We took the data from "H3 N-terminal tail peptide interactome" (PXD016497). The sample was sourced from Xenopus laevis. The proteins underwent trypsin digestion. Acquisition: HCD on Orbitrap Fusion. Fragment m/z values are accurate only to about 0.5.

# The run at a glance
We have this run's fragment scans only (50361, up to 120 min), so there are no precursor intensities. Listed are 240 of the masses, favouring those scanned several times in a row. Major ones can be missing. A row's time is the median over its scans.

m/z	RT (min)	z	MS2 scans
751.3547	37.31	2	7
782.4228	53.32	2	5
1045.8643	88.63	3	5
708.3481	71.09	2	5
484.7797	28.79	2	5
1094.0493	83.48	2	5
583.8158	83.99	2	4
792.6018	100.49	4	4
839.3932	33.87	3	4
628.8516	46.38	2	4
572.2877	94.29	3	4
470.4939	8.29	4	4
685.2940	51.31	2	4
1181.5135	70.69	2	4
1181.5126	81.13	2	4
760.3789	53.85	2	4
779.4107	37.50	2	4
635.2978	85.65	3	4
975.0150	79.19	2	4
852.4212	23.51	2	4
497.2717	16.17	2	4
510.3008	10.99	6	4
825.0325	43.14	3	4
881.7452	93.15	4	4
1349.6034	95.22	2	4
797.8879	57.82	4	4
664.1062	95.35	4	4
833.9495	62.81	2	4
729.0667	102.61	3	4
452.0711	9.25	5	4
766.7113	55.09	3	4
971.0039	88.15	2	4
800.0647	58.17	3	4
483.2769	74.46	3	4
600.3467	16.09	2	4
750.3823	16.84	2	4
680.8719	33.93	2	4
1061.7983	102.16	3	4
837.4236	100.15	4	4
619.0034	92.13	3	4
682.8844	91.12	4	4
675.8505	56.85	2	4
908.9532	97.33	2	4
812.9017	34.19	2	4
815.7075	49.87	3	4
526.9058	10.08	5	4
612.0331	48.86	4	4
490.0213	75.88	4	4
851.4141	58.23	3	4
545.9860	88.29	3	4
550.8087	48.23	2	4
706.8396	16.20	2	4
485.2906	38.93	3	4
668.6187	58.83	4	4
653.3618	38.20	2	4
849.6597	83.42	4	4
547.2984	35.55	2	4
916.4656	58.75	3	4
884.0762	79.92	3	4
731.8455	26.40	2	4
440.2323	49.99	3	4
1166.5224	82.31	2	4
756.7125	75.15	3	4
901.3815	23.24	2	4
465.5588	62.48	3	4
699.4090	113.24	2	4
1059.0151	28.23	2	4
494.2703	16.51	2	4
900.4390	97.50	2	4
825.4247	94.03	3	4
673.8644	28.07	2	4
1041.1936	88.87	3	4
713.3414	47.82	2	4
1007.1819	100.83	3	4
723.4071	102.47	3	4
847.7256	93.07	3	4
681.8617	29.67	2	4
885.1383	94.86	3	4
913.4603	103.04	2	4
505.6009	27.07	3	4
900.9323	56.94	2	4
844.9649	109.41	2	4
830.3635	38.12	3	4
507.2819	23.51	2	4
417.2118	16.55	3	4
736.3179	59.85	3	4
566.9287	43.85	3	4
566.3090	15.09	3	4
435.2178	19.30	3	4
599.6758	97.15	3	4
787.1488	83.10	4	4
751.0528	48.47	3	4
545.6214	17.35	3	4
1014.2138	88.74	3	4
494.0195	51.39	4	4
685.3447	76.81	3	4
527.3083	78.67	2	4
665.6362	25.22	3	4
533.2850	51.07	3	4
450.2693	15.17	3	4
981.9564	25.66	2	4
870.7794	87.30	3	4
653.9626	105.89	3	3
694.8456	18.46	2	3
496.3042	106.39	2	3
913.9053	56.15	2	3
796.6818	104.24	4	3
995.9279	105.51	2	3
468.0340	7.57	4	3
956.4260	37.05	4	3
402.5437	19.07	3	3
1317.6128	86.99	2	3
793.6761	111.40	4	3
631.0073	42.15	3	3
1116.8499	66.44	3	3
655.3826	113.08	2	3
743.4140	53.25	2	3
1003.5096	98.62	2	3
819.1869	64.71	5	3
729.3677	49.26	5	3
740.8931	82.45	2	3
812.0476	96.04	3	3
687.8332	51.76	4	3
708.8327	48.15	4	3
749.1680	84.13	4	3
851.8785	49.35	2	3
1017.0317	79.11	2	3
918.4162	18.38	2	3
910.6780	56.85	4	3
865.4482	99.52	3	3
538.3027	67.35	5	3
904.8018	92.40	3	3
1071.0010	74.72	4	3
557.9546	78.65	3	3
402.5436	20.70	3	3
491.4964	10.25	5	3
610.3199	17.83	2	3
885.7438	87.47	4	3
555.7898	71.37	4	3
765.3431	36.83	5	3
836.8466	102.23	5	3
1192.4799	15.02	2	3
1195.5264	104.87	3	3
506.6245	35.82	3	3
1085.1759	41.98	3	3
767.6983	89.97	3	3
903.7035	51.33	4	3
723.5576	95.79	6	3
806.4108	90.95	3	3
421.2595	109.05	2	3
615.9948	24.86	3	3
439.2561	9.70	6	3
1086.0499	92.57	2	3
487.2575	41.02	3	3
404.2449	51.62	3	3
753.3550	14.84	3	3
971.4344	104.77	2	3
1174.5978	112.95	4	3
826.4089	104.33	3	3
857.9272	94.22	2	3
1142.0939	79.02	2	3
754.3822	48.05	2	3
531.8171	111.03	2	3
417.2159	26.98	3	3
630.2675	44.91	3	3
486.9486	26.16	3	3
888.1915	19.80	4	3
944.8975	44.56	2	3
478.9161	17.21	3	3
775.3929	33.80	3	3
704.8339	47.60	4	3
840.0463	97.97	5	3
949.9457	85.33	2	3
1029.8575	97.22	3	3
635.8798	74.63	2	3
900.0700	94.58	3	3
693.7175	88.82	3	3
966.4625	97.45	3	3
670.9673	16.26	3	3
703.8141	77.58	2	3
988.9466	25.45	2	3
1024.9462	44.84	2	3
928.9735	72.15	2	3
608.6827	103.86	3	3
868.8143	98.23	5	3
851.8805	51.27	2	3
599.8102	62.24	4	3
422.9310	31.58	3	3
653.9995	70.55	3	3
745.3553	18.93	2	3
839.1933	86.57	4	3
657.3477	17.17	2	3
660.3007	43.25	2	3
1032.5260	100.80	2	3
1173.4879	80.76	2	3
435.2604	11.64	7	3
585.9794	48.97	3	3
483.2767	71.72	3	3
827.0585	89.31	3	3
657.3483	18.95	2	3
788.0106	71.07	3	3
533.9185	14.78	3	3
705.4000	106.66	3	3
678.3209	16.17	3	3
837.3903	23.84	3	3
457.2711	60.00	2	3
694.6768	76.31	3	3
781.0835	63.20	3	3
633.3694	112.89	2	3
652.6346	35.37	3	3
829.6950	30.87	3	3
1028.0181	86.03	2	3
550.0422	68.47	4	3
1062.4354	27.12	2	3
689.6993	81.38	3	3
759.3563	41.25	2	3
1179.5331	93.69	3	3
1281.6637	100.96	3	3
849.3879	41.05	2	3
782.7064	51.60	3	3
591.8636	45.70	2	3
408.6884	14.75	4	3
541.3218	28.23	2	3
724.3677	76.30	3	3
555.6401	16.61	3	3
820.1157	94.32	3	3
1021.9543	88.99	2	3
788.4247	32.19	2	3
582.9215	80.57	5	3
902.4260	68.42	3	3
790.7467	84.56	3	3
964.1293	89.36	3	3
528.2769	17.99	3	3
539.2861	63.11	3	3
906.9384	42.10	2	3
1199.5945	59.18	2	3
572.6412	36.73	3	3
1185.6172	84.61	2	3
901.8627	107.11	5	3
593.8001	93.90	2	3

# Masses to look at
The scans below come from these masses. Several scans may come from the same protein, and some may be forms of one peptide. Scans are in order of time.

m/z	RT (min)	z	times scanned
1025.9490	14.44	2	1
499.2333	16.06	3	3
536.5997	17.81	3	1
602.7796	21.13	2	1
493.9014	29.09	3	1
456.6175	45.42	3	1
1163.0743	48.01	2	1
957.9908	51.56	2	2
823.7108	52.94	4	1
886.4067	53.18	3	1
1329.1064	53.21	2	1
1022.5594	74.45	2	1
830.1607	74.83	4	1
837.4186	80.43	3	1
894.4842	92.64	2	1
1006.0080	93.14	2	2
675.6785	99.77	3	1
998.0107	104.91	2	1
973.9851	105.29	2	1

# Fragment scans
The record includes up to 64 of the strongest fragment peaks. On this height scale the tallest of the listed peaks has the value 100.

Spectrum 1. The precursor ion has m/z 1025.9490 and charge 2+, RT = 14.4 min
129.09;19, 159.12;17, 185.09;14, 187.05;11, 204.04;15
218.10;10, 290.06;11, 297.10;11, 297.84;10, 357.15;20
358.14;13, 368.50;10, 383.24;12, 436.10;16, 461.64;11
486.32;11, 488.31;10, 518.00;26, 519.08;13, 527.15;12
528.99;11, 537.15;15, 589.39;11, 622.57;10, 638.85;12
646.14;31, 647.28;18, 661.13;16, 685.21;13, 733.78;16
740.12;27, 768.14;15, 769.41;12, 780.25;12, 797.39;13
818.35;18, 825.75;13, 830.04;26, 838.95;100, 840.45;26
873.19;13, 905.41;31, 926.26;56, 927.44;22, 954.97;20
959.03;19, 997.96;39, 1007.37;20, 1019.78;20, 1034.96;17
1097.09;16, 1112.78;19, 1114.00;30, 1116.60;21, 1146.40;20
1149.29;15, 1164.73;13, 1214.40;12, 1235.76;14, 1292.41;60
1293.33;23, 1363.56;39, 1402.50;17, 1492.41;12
Fragment ions:
  518.00 y6
  589.39 y7 +A
  646.14 y8 +G
  818.35 y10 +GD
  905.41 y11 +S
  1292.41 y15
  1363.56 y16 +A
  1492.41 y17 +E
  838.95 y19^2 +PS
  187.05 b2 +SV
  1146.40 b12
  357.15 b4-H2O
  159.12 a2
  1293.33 y15 13C
Peptide call: SVSTPSEAGSQDSGDGAGGASAR
Certainty: 99%
Source protein: Cytoplasmic dynein 1 intermediate chain 2 (dync1i2.L, A0A1L8EW87)

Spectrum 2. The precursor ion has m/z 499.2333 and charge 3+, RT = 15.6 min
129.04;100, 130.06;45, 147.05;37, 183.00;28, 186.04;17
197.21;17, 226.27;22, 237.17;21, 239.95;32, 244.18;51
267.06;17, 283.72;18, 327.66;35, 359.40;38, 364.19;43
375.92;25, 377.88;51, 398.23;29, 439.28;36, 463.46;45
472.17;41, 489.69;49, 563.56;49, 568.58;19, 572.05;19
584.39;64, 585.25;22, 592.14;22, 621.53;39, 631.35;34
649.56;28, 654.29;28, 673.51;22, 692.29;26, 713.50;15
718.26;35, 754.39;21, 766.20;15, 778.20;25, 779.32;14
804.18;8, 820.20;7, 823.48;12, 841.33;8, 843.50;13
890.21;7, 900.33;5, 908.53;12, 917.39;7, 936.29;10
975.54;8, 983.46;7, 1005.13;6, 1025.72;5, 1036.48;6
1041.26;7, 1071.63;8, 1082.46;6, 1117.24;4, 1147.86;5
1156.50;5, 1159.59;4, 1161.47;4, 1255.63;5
Fragment ions:
  147.05 y1 +K
  244.18 y2 +P
  472.17 y4 +NN
  718.26 y6 +M[+15.9949]V
  359.40 y6^2
  267.06 b2 +EH
  239.95 b4^2 +DP
  592.14 b5 +I
  778.20 b7 +GE
  463.46 b8^2 +M[+15.9949]
  129.04 y1-H2O
  779.32 b7 13C
Peptide call: EHDPIGEM[+15.9949]VNNPK
Certainty: 99%
Source protein: Exportin-2 (cse1l, Q6GMY9)

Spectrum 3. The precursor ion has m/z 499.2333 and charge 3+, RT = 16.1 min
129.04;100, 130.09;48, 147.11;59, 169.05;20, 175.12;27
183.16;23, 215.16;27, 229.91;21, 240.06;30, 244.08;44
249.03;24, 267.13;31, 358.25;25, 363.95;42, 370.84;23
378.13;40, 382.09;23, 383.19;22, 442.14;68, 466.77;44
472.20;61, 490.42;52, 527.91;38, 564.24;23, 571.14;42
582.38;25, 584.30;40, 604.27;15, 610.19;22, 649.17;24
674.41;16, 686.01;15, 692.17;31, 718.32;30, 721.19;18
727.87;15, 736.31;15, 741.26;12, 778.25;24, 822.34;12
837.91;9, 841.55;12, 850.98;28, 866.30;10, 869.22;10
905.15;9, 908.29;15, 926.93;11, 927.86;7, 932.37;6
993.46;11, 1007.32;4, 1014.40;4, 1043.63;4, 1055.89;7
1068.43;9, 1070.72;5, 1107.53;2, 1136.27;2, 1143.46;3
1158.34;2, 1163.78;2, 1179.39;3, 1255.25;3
The same precursor as scan 2. Shared peaks include scan 2's b2, b4^2, b7, y1, y2, y4 and y6.
Fragment ions:
  147.11 y1 +K
  244.08 y2 +P
  358.25 y3 +N
  472.20 y4 +N
  571.14 y5 +V
  718.32 y6 +M[+15.9949]
  267.13 b2 +EH
  382.09 b3 +D
  240.06 b4^2 +P
  649.17 b6 +IG
  778.25 b7 +E
  129.04 y1-H2O
  249.03 b2-H2O
  564.24 a5
Peptide call: EHDPIGEM[+15.9949]VNNPK
Certainty: 99%
Source protein: Exportin-2 (cse1l, Q6GMY9)

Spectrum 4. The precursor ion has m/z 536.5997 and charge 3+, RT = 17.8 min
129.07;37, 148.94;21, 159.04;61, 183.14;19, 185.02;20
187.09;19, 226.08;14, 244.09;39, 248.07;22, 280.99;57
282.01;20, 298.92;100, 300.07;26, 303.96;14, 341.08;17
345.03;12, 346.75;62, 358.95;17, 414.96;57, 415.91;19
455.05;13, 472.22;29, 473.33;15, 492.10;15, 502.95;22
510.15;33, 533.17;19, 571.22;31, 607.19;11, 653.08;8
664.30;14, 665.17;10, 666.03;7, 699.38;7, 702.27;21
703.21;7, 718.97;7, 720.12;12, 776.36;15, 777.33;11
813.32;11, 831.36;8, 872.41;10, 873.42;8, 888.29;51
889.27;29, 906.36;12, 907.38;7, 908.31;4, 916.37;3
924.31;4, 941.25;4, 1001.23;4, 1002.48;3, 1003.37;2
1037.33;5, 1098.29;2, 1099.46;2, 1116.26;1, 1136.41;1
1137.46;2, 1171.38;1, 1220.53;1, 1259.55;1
Relative to scan 3, the neutral mass is about 112.10 Da heavier. Shared peaks include that scan's y2, y4 and y5.
Fragment ions:
  244.09 y2 +PK
  472.22 y4 +NN
  571.22 y5 +V
  702.27 y6 +M
  831.36 y7 +E
  888.29 y8 +G
  510.15 b4
  303.96 b5^2 +P
  906.36 b8 +IGE
  1037.33 b9 +M
  346.75 b9^3
  1136.41 b10 +V
  129.07 y1-H2O
  226.08 y2-H2O
  341.08 y3-NH3
  455.05 y4-NH3
  813.32 y7-H2O
  492.10 b4-H2O
  607.19 b5 or y11^2
  889.27 y8 13C
  907.38 b8 13C
Peptide call: KEHDPIGEMVNNPK
Certainty: 99%
Source protein: Exportin-2 (cse1l, Q6GMY9)

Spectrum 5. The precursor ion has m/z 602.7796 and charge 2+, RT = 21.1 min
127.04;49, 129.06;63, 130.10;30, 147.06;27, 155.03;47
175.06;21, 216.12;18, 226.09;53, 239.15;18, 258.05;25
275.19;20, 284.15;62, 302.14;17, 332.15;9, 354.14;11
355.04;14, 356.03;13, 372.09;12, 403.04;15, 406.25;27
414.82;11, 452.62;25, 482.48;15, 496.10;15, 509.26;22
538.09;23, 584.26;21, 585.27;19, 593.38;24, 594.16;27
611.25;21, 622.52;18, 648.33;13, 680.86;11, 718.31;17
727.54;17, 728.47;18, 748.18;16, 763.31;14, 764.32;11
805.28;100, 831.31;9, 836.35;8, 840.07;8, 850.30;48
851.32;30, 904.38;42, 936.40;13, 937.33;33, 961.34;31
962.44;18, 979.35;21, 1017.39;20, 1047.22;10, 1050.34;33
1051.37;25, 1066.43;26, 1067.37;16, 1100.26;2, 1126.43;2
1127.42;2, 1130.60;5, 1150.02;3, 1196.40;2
Fragment ions:
  147.06 y1 +K
  275.19 y2 +Q
  406.25 y3 +M
  648.33 y5 +EL
  763.31 y6 +D
  850.30 y7 +S
  979.35 y8 +E
  1050.34 y9 +A
  155.03 b2 +GP
  226.09 b3 +A
  355.04 b4 +E
  129.06 y1-H2O
  258.05 y2-NH3
  1130.60 y10-NH3
  127.04 a2
  851.32 y7 13C
  1051.37 y9 13C
Peptide call: GPAESDELMQK
Certainty: 99%
Source protein: Glucose-6-phosphate 1-dehydrogenase (g6pd.L, A0A8J1LEI1)

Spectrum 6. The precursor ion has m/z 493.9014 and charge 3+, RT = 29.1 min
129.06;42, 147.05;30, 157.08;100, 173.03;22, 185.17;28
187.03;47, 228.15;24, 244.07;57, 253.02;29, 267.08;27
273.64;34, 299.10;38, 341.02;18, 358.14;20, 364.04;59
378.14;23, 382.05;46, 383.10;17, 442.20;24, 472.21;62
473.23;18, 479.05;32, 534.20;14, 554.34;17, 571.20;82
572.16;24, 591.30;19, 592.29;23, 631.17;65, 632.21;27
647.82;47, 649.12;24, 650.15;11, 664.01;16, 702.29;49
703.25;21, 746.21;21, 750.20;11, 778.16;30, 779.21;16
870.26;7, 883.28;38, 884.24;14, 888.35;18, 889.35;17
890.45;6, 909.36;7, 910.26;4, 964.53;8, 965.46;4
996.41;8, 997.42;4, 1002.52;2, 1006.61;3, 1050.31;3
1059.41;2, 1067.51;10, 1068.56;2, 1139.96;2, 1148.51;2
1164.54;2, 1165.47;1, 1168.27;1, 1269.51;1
Against scan 2, this peptide measures about 16.00 Da lighter. The peaks in common include scan 2's b2, b5, b7, y1, y2 and y4. Moved by the same mass: that scan's y6 to 702.29.
Fragment ions:
  147.05 y1 +K
  244.07 y2 +P
  358.14 y3 +N
  472.21 y4 +N
  571.20 y5 +V
  702.29 y6 +M
  888.35 y8 +GE
  267.08 b2 +EH
  382.05 b3 +D
  479.05 b4 +P
  592.29 b5 +I
  649.12 b6 +G
  778.16 b7 +E
  909.36 b8 +M
  129.06 y1-H2O
  341.02 y3-NH3
  870.26 y8-H2O
  364.04 b3-H2O
  631.17 b6-H2O
  383.10 b3 13C
  473.23 y4 13C
  572.16 y5 13C
  632.21 b6-H2O 13C
  650.15 b6 13C
  703.25 y6 13C
  779.21 b7 13C
  910.26 b8 13C
Peptide call: EHDPIGEMVNNPK
Certainty: 99%
Source protein: Exportin-2 (cse1l, Q6GMY9)

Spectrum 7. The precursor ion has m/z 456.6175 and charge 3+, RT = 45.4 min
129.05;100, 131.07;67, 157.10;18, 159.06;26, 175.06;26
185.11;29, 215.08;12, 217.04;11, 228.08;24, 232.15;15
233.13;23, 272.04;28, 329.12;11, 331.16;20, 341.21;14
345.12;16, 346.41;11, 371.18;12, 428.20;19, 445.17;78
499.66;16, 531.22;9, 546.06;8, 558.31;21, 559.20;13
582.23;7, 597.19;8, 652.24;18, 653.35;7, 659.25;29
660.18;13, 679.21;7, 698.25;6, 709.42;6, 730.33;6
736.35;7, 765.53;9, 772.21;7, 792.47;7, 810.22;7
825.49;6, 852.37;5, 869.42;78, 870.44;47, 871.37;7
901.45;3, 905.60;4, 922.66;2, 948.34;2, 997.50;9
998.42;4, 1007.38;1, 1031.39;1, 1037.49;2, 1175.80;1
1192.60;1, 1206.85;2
Fragment ions:
  175.06 y1 +R
  232.15 y2 +G
  331.16 y3 +V
  445.17 y4 +N
  558.31 y5 +I
  659.25 y6 +T
  869.42 y8 +PI
  997.50 y9 +K
  499.66 y9^2
  159.06 b2 +SA
  272.04 b3 +L
  371.18 b4 +V
  709.42 b7 +KPI
  1037.49 b10 +TIN
  597.19 b12^2 +VG
  157.10 y1-H2O
  215.08 y2-NH3
  428.20 y4-NH3
  852.37 y8-NH3
  346.41 b7-H2O^2
  792.47 b8-H2O
  905.60 b9-H2O
  131.07 a2
  660.18 y6 13C
  870.44 y8 13C
  998.42 y9 13C
Peptide call: SALVKPITINVGR
Certainty: 99%
Source protein: Probable ATP-dependent RNA helicase DDX41 (ddx41.L, A0A974DC82)

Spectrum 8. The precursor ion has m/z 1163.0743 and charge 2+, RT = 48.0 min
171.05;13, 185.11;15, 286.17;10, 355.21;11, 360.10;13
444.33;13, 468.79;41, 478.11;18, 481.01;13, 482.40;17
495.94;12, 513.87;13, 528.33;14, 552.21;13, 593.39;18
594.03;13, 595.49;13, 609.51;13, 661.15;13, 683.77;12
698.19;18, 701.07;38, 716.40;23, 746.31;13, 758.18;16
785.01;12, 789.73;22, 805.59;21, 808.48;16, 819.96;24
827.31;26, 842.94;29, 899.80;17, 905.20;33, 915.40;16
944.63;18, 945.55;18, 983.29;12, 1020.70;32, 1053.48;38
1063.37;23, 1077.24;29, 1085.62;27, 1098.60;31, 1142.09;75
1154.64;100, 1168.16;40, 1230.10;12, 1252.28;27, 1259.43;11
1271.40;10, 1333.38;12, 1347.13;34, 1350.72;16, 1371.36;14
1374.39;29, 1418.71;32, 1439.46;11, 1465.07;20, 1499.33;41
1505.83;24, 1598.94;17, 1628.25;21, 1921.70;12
Fragment ions:
  698.19 y7
  1085.62 y10 +EEE
  1271.40 y12 +DA
  899.80 y17^2
  528.33 b5
  983.29 b9
  1077.24 b20^2
  286.17 y3 or b3
  827.31 y8 or b8
  1020.70 y19^2 or b19^2
Peptide call: TLAEINANRADAEEEAANRIPG
Certainty: 90%
Source protein: Cytoplasmic dynein 1 intermediate chain 2 (dync1i2.L, A0A1L8EW87)

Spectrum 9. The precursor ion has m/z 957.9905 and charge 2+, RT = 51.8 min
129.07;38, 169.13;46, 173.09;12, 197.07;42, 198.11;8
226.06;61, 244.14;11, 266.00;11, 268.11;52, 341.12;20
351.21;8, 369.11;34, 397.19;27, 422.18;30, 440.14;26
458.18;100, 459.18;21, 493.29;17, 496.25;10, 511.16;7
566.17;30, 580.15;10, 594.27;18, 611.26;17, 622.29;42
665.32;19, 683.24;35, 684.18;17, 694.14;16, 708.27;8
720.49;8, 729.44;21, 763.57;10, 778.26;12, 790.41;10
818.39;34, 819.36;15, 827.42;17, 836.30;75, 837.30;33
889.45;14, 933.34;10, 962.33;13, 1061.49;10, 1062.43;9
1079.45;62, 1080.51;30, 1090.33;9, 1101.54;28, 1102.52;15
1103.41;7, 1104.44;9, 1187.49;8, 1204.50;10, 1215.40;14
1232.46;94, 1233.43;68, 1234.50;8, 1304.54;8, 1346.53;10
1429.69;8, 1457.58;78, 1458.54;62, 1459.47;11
Fragment ions:
  458.18 y5
  683.24 y7 +PQ
  1079.45 y11
  1304.54 y13 +PQ
  611.26 b6
  708.27 b7 +P
  836.30 b8 +Q
  933.34 b9 +P
  1101.54 b11 +PA
  1232.46 b12 +M
  1457.58 b14 +PQ
  729.44 b14^2
  827.42 b16^2 +PV
  440.14 y5-H2O
  1061.49 y11-H2O
  351.21 b4-NH3
  594.27 b6-NH3
  1215.40 b12-NH3
  720.49 b14-H2O^2
  1204.50 a12
  1429.69 a14
  665.32 b13^2 or y7-H2O
  459.18 y5 13C
  684.18 y7 13C
  837.30 b8 13C
  1080.51 y11 13C
  1102.52 b11 13C
  1233.43 b12 13C
  1458.54 b14 13C
Peptide call: AAKPDQPQPPAMPQPVATA
Certainty: 99%
Source protein: Small ribosomal subunit protein uS3A (rps3-a, P02350)

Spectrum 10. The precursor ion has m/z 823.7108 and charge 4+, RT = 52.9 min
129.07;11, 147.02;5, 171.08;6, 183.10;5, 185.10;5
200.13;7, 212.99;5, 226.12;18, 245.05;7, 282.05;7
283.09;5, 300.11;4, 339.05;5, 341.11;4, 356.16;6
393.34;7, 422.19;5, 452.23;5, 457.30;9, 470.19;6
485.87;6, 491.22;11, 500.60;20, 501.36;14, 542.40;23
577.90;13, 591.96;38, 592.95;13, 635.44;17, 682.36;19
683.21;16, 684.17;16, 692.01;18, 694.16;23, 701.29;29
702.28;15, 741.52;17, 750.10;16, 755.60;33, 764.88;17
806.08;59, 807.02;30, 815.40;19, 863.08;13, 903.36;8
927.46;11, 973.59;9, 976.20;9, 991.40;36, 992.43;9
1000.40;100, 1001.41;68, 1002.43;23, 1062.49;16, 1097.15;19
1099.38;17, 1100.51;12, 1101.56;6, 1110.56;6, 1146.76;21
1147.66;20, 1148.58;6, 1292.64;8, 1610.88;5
Fragment ions:
  147.02 y1 +K
  491.22 y4 +SEQ
  701.29 y6 +PI
  903.36 y8 +TT
  452.23 y8^2
  1000.40 y9 +P
  500.60 y9^2
  1099.38 y10 +V
  171.08 b2 +IG
  542.40 b10^2
  591.96 b11^2 +V
  635.44 b12^2 +S
  692.01 b13^2 +I
  741.52 b14^2 +V
  1610.88 b15 +E
  806.08 b15^2
  976.20 b18^2 +PKD
  694.16 b19^3 +E
  1097.15 b20^2 +I
  1146.76 b21^2 +V
  764.88 b21^3
  129.07 y1-H2O
  684.17 y6-NH3
  702.28 y6 13C
  1001.41 y9 13C
  1100.51 y10 13C
Peptide call: IGPKKPLPDHVSIVEPKDEIVPTTPISEQK
Certainty: 99%
Source protein: Small ribosomal subunit protein uS3A (rps3-a, P02350) (or a close relative)

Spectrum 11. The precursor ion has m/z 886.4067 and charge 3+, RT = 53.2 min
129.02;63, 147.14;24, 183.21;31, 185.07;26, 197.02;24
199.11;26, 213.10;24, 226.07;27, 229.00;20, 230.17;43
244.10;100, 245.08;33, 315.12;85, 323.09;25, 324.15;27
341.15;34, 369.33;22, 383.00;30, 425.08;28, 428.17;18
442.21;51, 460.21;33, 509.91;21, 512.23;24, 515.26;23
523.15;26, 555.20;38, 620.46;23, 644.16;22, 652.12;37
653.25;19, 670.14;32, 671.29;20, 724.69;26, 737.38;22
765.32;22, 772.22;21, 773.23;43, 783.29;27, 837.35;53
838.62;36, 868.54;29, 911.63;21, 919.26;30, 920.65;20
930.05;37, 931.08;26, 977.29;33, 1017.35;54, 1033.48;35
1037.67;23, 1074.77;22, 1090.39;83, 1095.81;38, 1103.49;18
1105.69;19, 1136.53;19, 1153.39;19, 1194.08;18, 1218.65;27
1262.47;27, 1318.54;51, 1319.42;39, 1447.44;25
Fragment ions:
  147.14 y1 +K
  244.10 y2 +P
  315.12 y3 +A
  515.26 y5 +TV
  644.16 y6 +E
  773.23 y7 +E
  1017.35 y9 +DE
  1318.54 y12 +GDE
  1447.44 y13 +E
  724.69 y13^2
  838.62 y15^2 +NN
  460.21 b4
  783.29 b7 +PIL
  129.02 y1-H2O
  226.07 y2-H2O
  772.22 y14-H2O^2
  213.10 b2-H2O
  341.15 b3-H2O
  442.21 b4-H2O
  765.32 b7-H2O
  837.35 b8-NH3
  670.14 b6 or b12^2
  1319.42 y12 13C
Peptide call: ETQTPILAQNNEGDEDEEETVAPK
Certainty: 99%
Source protein: Cytoplasmic dynein 1 intermediate chain 2 (dync1i2.L, A0A1L8EW87)

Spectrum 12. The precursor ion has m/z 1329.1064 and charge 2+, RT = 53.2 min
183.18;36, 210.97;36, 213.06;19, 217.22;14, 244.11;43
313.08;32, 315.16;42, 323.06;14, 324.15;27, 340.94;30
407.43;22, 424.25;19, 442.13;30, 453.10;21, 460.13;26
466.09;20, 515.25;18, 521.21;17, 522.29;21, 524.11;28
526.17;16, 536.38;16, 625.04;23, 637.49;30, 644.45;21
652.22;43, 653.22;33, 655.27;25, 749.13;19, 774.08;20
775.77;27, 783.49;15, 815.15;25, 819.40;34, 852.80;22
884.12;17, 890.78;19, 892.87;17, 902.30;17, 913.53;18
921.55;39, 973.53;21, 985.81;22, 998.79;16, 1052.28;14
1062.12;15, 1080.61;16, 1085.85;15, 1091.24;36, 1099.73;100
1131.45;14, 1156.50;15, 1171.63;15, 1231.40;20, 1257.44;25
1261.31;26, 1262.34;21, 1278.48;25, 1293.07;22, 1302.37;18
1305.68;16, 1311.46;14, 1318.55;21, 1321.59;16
Same neutral mass as scan 11, in a different charge state and at about the same time. Shared peaks include that scan's b4, b7, y2, y3, y5, y6 and y12.
Fragment ions:
  244.11 y2 +PK
  315.16 y3 +A
  515.25 y5 +TV
  644.45 y6 +E
  902.30 y8 +EE
  1261.31 y11 +DED
  1318.55 y12 +G
  1099.73 y20^2
  460.13 b4
  783.49 b7 +PIL
  213.06 b2-H2O
  340.94 b3-H2O
  442.13 b4-H2O
  652.22 b6-H2O
  1321.59 b12-H2O
  1262.34 y11 13C
Peptide call: ETQTPILAQNNEGDEDEEETVAPK
Certainty: 90%
Source protein: Cytoplasmic dynein 1 intermediate chain 2 (dync1i2.L, A0A1L8EW87)

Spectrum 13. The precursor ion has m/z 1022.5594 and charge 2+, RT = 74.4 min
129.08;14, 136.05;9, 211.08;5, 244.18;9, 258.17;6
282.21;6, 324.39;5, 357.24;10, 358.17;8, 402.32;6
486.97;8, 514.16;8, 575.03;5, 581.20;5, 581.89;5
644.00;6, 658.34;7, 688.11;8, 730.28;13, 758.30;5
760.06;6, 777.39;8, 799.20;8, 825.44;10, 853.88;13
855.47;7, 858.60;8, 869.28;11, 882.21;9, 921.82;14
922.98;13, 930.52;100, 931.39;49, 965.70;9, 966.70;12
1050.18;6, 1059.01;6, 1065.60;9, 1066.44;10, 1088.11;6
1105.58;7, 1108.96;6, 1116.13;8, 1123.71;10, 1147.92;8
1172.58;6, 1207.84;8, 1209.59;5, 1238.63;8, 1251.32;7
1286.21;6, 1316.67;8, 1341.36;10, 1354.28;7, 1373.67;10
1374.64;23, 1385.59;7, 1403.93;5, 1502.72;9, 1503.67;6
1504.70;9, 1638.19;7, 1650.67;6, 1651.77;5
Fragment ions:
  730.28 y6
  1172.58 y10
  1316.67 y12 +GS
  1373.67 y13 +G
  1502.72 y14 +E
  882.21 y16^2 +LF
  930.52 y17^2 +P
  282.21 b3 +LAP
  514.16 a5
  825.44 y7-H2O or y15^2
  1503.67 y14 13C
Peptide call: LAPLFEGGSSELLNKEIAR
Certainty: 99%
Source protein: Leucine zipper transcription factor-like protein 1 (XELAEV_18031302mg, A0A974HFM3)

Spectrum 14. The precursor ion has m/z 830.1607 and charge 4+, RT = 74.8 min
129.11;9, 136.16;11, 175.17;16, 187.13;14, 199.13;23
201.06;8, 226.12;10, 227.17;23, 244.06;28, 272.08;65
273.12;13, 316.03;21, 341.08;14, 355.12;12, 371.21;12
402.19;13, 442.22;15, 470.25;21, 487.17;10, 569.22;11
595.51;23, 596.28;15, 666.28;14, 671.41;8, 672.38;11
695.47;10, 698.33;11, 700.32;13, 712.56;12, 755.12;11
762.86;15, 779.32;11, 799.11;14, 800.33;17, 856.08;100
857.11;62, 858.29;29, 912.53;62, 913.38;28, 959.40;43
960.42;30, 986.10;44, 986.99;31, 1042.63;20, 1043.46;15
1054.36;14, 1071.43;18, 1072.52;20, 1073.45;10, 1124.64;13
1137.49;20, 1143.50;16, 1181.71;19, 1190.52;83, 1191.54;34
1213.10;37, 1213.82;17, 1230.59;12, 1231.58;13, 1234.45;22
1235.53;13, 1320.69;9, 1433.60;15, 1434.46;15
Fragment ions:
  175.17 y1 +R
  272.08 y2 +P
  371.21 y3 +V
  442.22 y4 +A
  671.41 y6 +QT
  800.33 y7 +E
  1071.43 y10 +DVG
  1234.45 y11 +Y
  1137.49 b10
  698.33 b13^2 +GNS
  762.86 b14^2 +E
  856.08 b16^2 +GE
  912.53 b17^2 +I
  986.10 b18^2 +F
  1042.63 b19^2 +I
  695.47 b19^3
  1181.71 b21^2 +YD
  1231.58 b22^2 +V
  959.40 b26^3
  569.22 b5 or b10^2
  1235.53 y11 13C
Peptide call: WTHSGREIAVGNSEGEIFIYDVGEQTAVPR
Certainty: 99%
Source protein: Cytoplasmic dynein 1 intermediate chain 2 (dync1i2.L, A0A1L8EW87)

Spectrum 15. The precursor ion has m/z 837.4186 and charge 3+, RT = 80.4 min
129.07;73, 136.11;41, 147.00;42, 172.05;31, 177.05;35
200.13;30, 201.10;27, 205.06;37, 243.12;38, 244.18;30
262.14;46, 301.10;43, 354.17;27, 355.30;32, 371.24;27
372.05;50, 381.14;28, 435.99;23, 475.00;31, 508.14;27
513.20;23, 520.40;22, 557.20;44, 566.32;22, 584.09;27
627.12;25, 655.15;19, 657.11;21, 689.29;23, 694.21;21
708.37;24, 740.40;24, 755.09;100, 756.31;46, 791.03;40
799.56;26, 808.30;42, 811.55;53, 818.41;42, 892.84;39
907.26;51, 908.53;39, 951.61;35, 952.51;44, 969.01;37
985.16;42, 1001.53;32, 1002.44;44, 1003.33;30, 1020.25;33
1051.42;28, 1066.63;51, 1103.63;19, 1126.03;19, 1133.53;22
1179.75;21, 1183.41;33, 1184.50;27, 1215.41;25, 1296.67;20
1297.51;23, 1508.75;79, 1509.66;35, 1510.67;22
Fragment ions:
  557.20 y5
  694.21 y6 +H
  808.30 y7 +N
  907.26 y8 +V
  1183.41 y10 +YI
  1296.67 y11 +L
  1508.75 y13 +PD
  755.09 y13^2
  811.55 y14^2 +L
  584.09 y15^3 +Q
  799.56 y21^3
  172.05 b2 +NG
  301.10 b3 +E
  372.05 b4 +A
  381.14 b7^2 +FQN
  1002.44 b9 +QL
  655.15 b12-H2O^2
  136.11 Y immonium
  1003.33 b9 13C
  1184.50 y10 13C
  1509.66 y13 13C
Peptide call: NGEAFQNQLPDLYIVNHPEVGR
Certainty: 99%
Source protein: Double-stranded RNA-specific adenosine deaminase (B7ZR43)

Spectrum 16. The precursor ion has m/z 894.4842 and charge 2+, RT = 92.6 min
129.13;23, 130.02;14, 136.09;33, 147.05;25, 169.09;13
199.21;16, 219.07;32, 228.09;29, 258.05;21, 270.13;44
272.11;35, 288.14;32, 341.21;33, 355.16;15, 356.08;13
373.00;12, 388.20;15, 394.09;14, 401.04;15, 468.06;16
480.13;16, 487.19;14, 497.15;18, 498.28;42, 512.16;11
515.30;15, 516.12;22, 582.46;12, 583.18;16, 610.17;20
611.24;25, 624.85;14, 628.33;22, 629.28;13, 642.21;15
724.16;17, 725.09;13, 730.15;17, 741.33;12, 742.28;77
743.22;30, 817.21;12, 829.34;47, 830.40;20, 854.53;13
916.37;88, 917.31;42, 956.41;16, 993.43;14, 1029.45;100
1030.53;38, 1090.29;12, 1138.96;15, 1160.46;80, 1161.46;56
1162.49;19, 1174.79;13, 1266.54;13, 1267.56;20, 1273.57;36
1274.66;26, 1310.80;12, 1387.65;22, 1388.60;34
Fragment ions:
  147.05 y1 +K
  388.20 y3 +IQ
  516.12 y4 +Q
  742.28 y6 +PE
  829.34 y7 +S
  916.37 y8 +S
  1029.45 y9 +L
  1160.46 y10 +M
  1273.57 y11 +L
  1387.65 y12 +N
  288.14 b3 +SSI
  401.04 b4 +I
  628.33 b6 +NL
  258.05 y2-NH3
  270.13 b3-H2O
  497.15 b5-H2O
  610.17 b6-H2O
  611.24 b6-NH3
  741.33 b7-H2O
  487.19 a5
  498.28 y4-H2O or b5-NH3
  515.30 b5 or y9^2
  743.22 y6 13C
  830.40 y7 13C
  917.31 y8 13C
  1030.53 y9 13C
  1161.46 y10 13C
  1274.66 y11 13C
Peptide call: SSIINLMLSSPEQIQK
Certainty: 99%
Source protein: a variant or close relative of Exportin-2 (cse1l, Q6GMY9)

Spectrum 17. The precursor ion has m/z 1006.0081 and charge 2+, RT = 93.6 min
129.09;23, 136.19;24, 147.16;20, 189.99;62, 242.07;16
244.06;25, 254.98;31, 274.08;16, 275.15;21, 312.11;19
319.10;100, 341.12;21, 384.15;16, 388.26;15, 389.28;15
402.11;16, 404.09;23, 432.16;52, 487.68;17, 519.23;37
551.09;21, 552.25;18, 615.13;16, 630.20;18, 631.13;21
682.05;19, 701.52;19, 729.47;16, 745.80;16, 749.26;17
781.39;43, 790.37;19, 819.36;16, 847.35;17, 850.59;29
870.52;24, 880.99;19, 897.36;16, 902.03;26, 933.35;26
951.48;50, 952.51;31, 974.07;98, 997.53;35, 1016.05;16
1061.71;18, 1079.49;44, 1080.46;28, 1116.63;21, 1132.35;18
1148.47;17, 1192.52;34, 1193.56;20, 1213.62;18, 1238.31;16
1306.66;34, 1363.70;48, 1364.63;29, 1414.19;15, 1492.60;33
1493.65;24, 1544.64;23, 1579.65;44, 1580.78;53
Fragment ions:
  147.16 y1 +K
  275.15 y2 +K
  388.26 y3 +L
  551.09 y4 +Y
  781.39 y6 +TE
  951.48 y8 +GL
  1079.49 y9 +Q
  1192.52 y10 +L
  1306.66 y11 +N
  1363.70 y12 +G
  1492.60 y13 +E
  1579.65 y14 +S
  790.37 y14^2
  189.99 b1 +[+42.0106]-M[+15.9949]
  319.10 b2 +E
  432.16 b3 +L
  519.23 b4 +S
  819.36 b7 +EGN
  129.09 y1-H2O
  630.20 b5-H2O
  1213.62 b11-NH3
  404.09 a3
  136.19 Y immonium
  952.51 y8 13C
  1080.46 y9 13C
  1193.56 y10 13C
  1364.63 y12 13C
  1493.65 y13 13C
  1580.78 y14 13C
Peptide call: [+42.0106]-M[+15.9949]ELSEGNLQGLTEYLKK
Certainty: 99%
Source protein: Exportin-2 (cse1l, Q6GMY9)

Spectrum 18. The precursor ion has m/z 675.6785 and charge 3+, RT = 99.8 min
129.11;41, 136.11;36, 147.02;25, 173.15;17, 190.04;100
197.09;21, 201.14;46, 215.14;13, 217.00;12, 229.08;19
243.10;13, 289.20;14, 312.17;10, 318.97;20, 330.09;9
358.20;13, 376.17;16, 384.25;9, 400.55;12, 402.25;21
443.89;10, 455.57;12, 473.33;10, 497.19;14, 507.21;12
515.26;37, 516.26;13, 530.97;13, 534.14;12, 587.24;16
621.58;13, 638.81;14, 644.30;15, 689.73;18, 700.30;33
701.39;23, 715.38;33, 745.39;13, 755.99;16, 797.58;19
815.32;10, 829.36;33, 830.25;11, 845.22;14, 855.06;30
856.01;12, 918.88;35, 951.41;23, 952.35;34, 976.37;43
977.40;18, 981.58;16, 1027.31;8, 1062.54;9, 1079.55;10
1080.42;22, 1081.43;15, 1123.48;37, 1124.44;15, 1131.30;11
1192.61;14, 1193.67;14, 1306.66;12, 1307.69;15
Fragment ions:
  147.02 y1 +K
  951.41 y8
  1079.55 y9 +Q
  1192.61 y10 +L
  1306.66 y11 +N
  689.73 y12^2 +A
  797.58 y14^2 +SE
  918.88 y16^2 +EL
  190.04 b1 +[+42.0106]-M[+15.9949]
  318.97 b2 +E
  1131.30 b10
  129.11 y1-H2O
  815.32 b7-H2O
  136.11 Y immonium
Peptide call: [+42.0106]-M[+15.9949]ELSEANLQGLTEYLKK
Certainty: 99%
Source protein: a variant or close relative of Exportin-2 (cse1l, Q6GMY9)

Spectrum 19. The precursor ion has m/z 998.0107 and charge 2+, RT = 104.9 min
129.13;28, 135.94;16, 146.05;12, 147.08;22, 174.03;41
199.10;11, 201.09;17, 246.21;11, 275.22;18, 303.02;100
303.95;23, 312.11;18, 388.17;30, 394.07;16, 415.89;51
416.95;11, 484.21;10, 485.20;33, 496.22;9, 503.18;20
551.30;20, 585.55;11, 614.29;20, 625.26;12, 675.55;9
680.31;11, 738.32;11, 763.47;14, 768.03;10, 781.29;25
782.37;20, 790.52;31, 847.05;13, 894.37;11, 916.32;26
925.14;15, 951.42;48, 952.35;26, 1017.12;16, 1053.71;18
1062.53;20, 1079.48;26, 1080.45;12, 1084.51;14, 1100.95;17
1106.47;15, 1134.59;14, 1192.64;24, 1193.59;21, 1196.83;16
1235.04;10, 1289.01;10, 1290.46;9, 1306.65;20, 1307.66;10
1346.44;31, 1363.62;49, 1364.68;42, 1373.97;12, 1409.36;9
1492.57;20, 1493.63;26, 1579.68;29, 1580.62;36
Against scan 17, the neutral mass is about 15.99 Da lighter. Recurring here: scan 17's y8, y9, y10, y11, y12, y13, y14 and y14^2. Moved by the same mass: that scan's b1 to 174.03, b2 to 303.02, b4 to 503.18.
Fragment ions:
  147.08 y1 +K
  275.22 y2 +K
  388.17 y3 +L
  551.30 y4 +Y
  680.31 y5 +E
  781.29 y6 +T
  894.37 y7 +L
  951.42 y8 +G
  1079.48 y9 +Q
  1192.64 y10 +L
  1306.65 y11 +N
  1363.62 y12 +G
  1492.57 y13 +E
  1579.68 y14 +S
  790.52 y14^2
  847.05 y15^2 +L
  174.03 b1 +[+42.0106]-M
  303.02 b2 +E
  503.18 b4 +LS
  916.32 b8
  1062.53 y9-NH3
  485.20 b4-H2O
  614.29 b5-H2O
  146.05 a1
  135.94 Y immonium
  952.35 y8 13C
  1080.45 y9 13C
  1193.59 y10 13C
  1307.66 y11 13C
  1364.68 y12 13C
Peptide call: [+42.0106]-MELSEGNLQGLTEYLKK
Certainty: 99%
Source protein: Exportin-2 (cse1l, Q6GMY9)

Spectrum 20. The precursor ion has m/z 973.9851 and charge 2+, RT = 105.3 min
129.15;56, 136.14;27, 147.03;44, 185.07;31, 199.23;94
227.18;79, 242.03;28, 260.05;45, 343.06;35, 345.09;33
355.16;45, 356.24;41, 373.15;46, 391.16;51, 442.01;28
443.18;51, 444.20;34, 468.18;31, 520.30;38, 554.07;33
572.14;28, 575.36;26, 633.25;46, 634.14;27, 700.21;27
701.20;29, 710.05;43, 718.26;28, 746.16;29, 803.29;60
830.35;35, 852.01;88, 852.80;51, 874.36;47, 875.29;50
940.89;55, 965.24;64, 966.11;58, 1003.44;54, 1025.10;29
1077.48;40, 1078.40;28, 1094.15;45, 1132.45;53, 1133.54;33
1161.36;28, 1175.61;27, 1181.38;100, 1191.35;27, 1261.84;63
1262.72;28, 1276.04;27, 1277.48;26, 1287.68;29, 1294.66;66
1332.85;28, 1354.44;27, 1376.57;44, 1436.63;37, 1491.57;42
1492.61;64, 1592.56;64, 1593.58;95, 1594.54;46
Fragment ions:
  147.03 y1 +K
  260.05 y2 +L
  391.16 y3 +M
  520.30 y4 +E
  633.25 y5 +L
  803.29 y7 +GL
  874.36 y8 +A
  1003.44 y9 +E
  1132.45 y10 +E
  1376.57 y12 +DE
  1491.57 y13 +D
  1592.56 y14 +T
  227.18 b2 +LL
  355.16 b3 +Q
  242.03 y2-H2O
  373.15 y3-H2O
  746.16 y13^2 or y6
  965.24 parent-H2O^2
  1133.54 y10 13C
Peptide call: LLQTDDEEEAGLLEMLK
Certainty: 99%
Source protein: a variant or close relative of Exportin-2 (cse1l, Q6GMY9)

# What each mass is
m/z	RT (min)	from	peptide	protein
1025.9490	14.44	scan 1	SVSTPSEAGSQDSGDGAGGASAR	dync1i2.L
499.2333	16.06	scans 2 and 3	EHDPIGEM[+15.9949]VNNPK	cse1l
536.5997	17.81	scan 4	KEHDPIGEMVNNPK	cse1l
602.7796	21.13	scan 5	GPAESDELMQK	g6pd.L
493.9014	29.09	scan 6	EHDPIGEMVNNPK	cse1l
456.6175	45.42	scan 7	SALVKPITINVGR	ddx41.L
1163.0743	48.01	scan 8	TLAEINANRADAEEEAANRIPG	dync1i2.L
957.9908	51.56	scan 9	AAKPDQPQPPAMPQPVATA	rps3-a
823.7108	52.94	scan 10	IGPKKPLPDHVSIVEPKDEIVPTTPISEQK	rps3-a (or a close relative)
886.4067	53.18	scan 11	ETQTPILAQNNEGDEDEEETVAPK	dync1i2.L
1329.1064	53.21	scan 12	ETQTPILAQNNEGDEDEEETVAPK	dync1i2.L
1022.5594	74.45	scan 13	LAPLFEGGSSELLNKEIAR	Leucine zipper transcription factor-like protein 1 (A0A974HFM3)
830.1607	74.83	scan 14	WTHSGREIAVGNSEGEIFIYDVGEQTAVPR	dync1i2.L
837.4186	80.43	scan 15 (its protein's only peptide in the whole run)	NGEAFQNQLPDLYIVNHPEVGR	Double-stranded RNA-specific adenosine deaminase (B7ZR43) (rests on one peptide)
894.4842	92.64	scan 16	SSIINLMLSSPEQIQK	a variant or close relative of cse1l
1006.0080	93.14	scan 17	[+42.0106]-M[+15.9949]ELSEGNLQGLTEYLKK	cse1l
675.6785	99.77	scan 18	[+42.0106]-M[+15.9949]ELSEANLQGLTEYLKK	a variant or close relative of cse1l
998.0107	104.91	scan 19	[+42.0106]-MELSEGNLQGLTEYLKK	cse1l
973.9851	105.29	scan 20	LLQTDDEEEAGLLEMLK	a variant or close relative of cse1l

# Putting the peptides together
- Scans 1, 8, 11, 12 and 14: 4 peptides of Cytoplasmic dynein 1 intermediate chain 2 (dync1i2.L, A0A1L8EW87). These scans cover residues 103-125, 178-201, 595-624 and 634-655 of its 655 residues.
- Scans 2, 3, 4, 6, 16, 17, 18, 19 and 20: 6 peptides of Exportin-2 (cse1l, Q6GMY9) or of its close relatives.
- Scans 9 and 10: 2 peptides of Small ribosomal subunit protein uS3A (rps3-a, P02350). These scans cover residues 198-246 of its 246 residues. 1 of the peptides could also come from a close relative.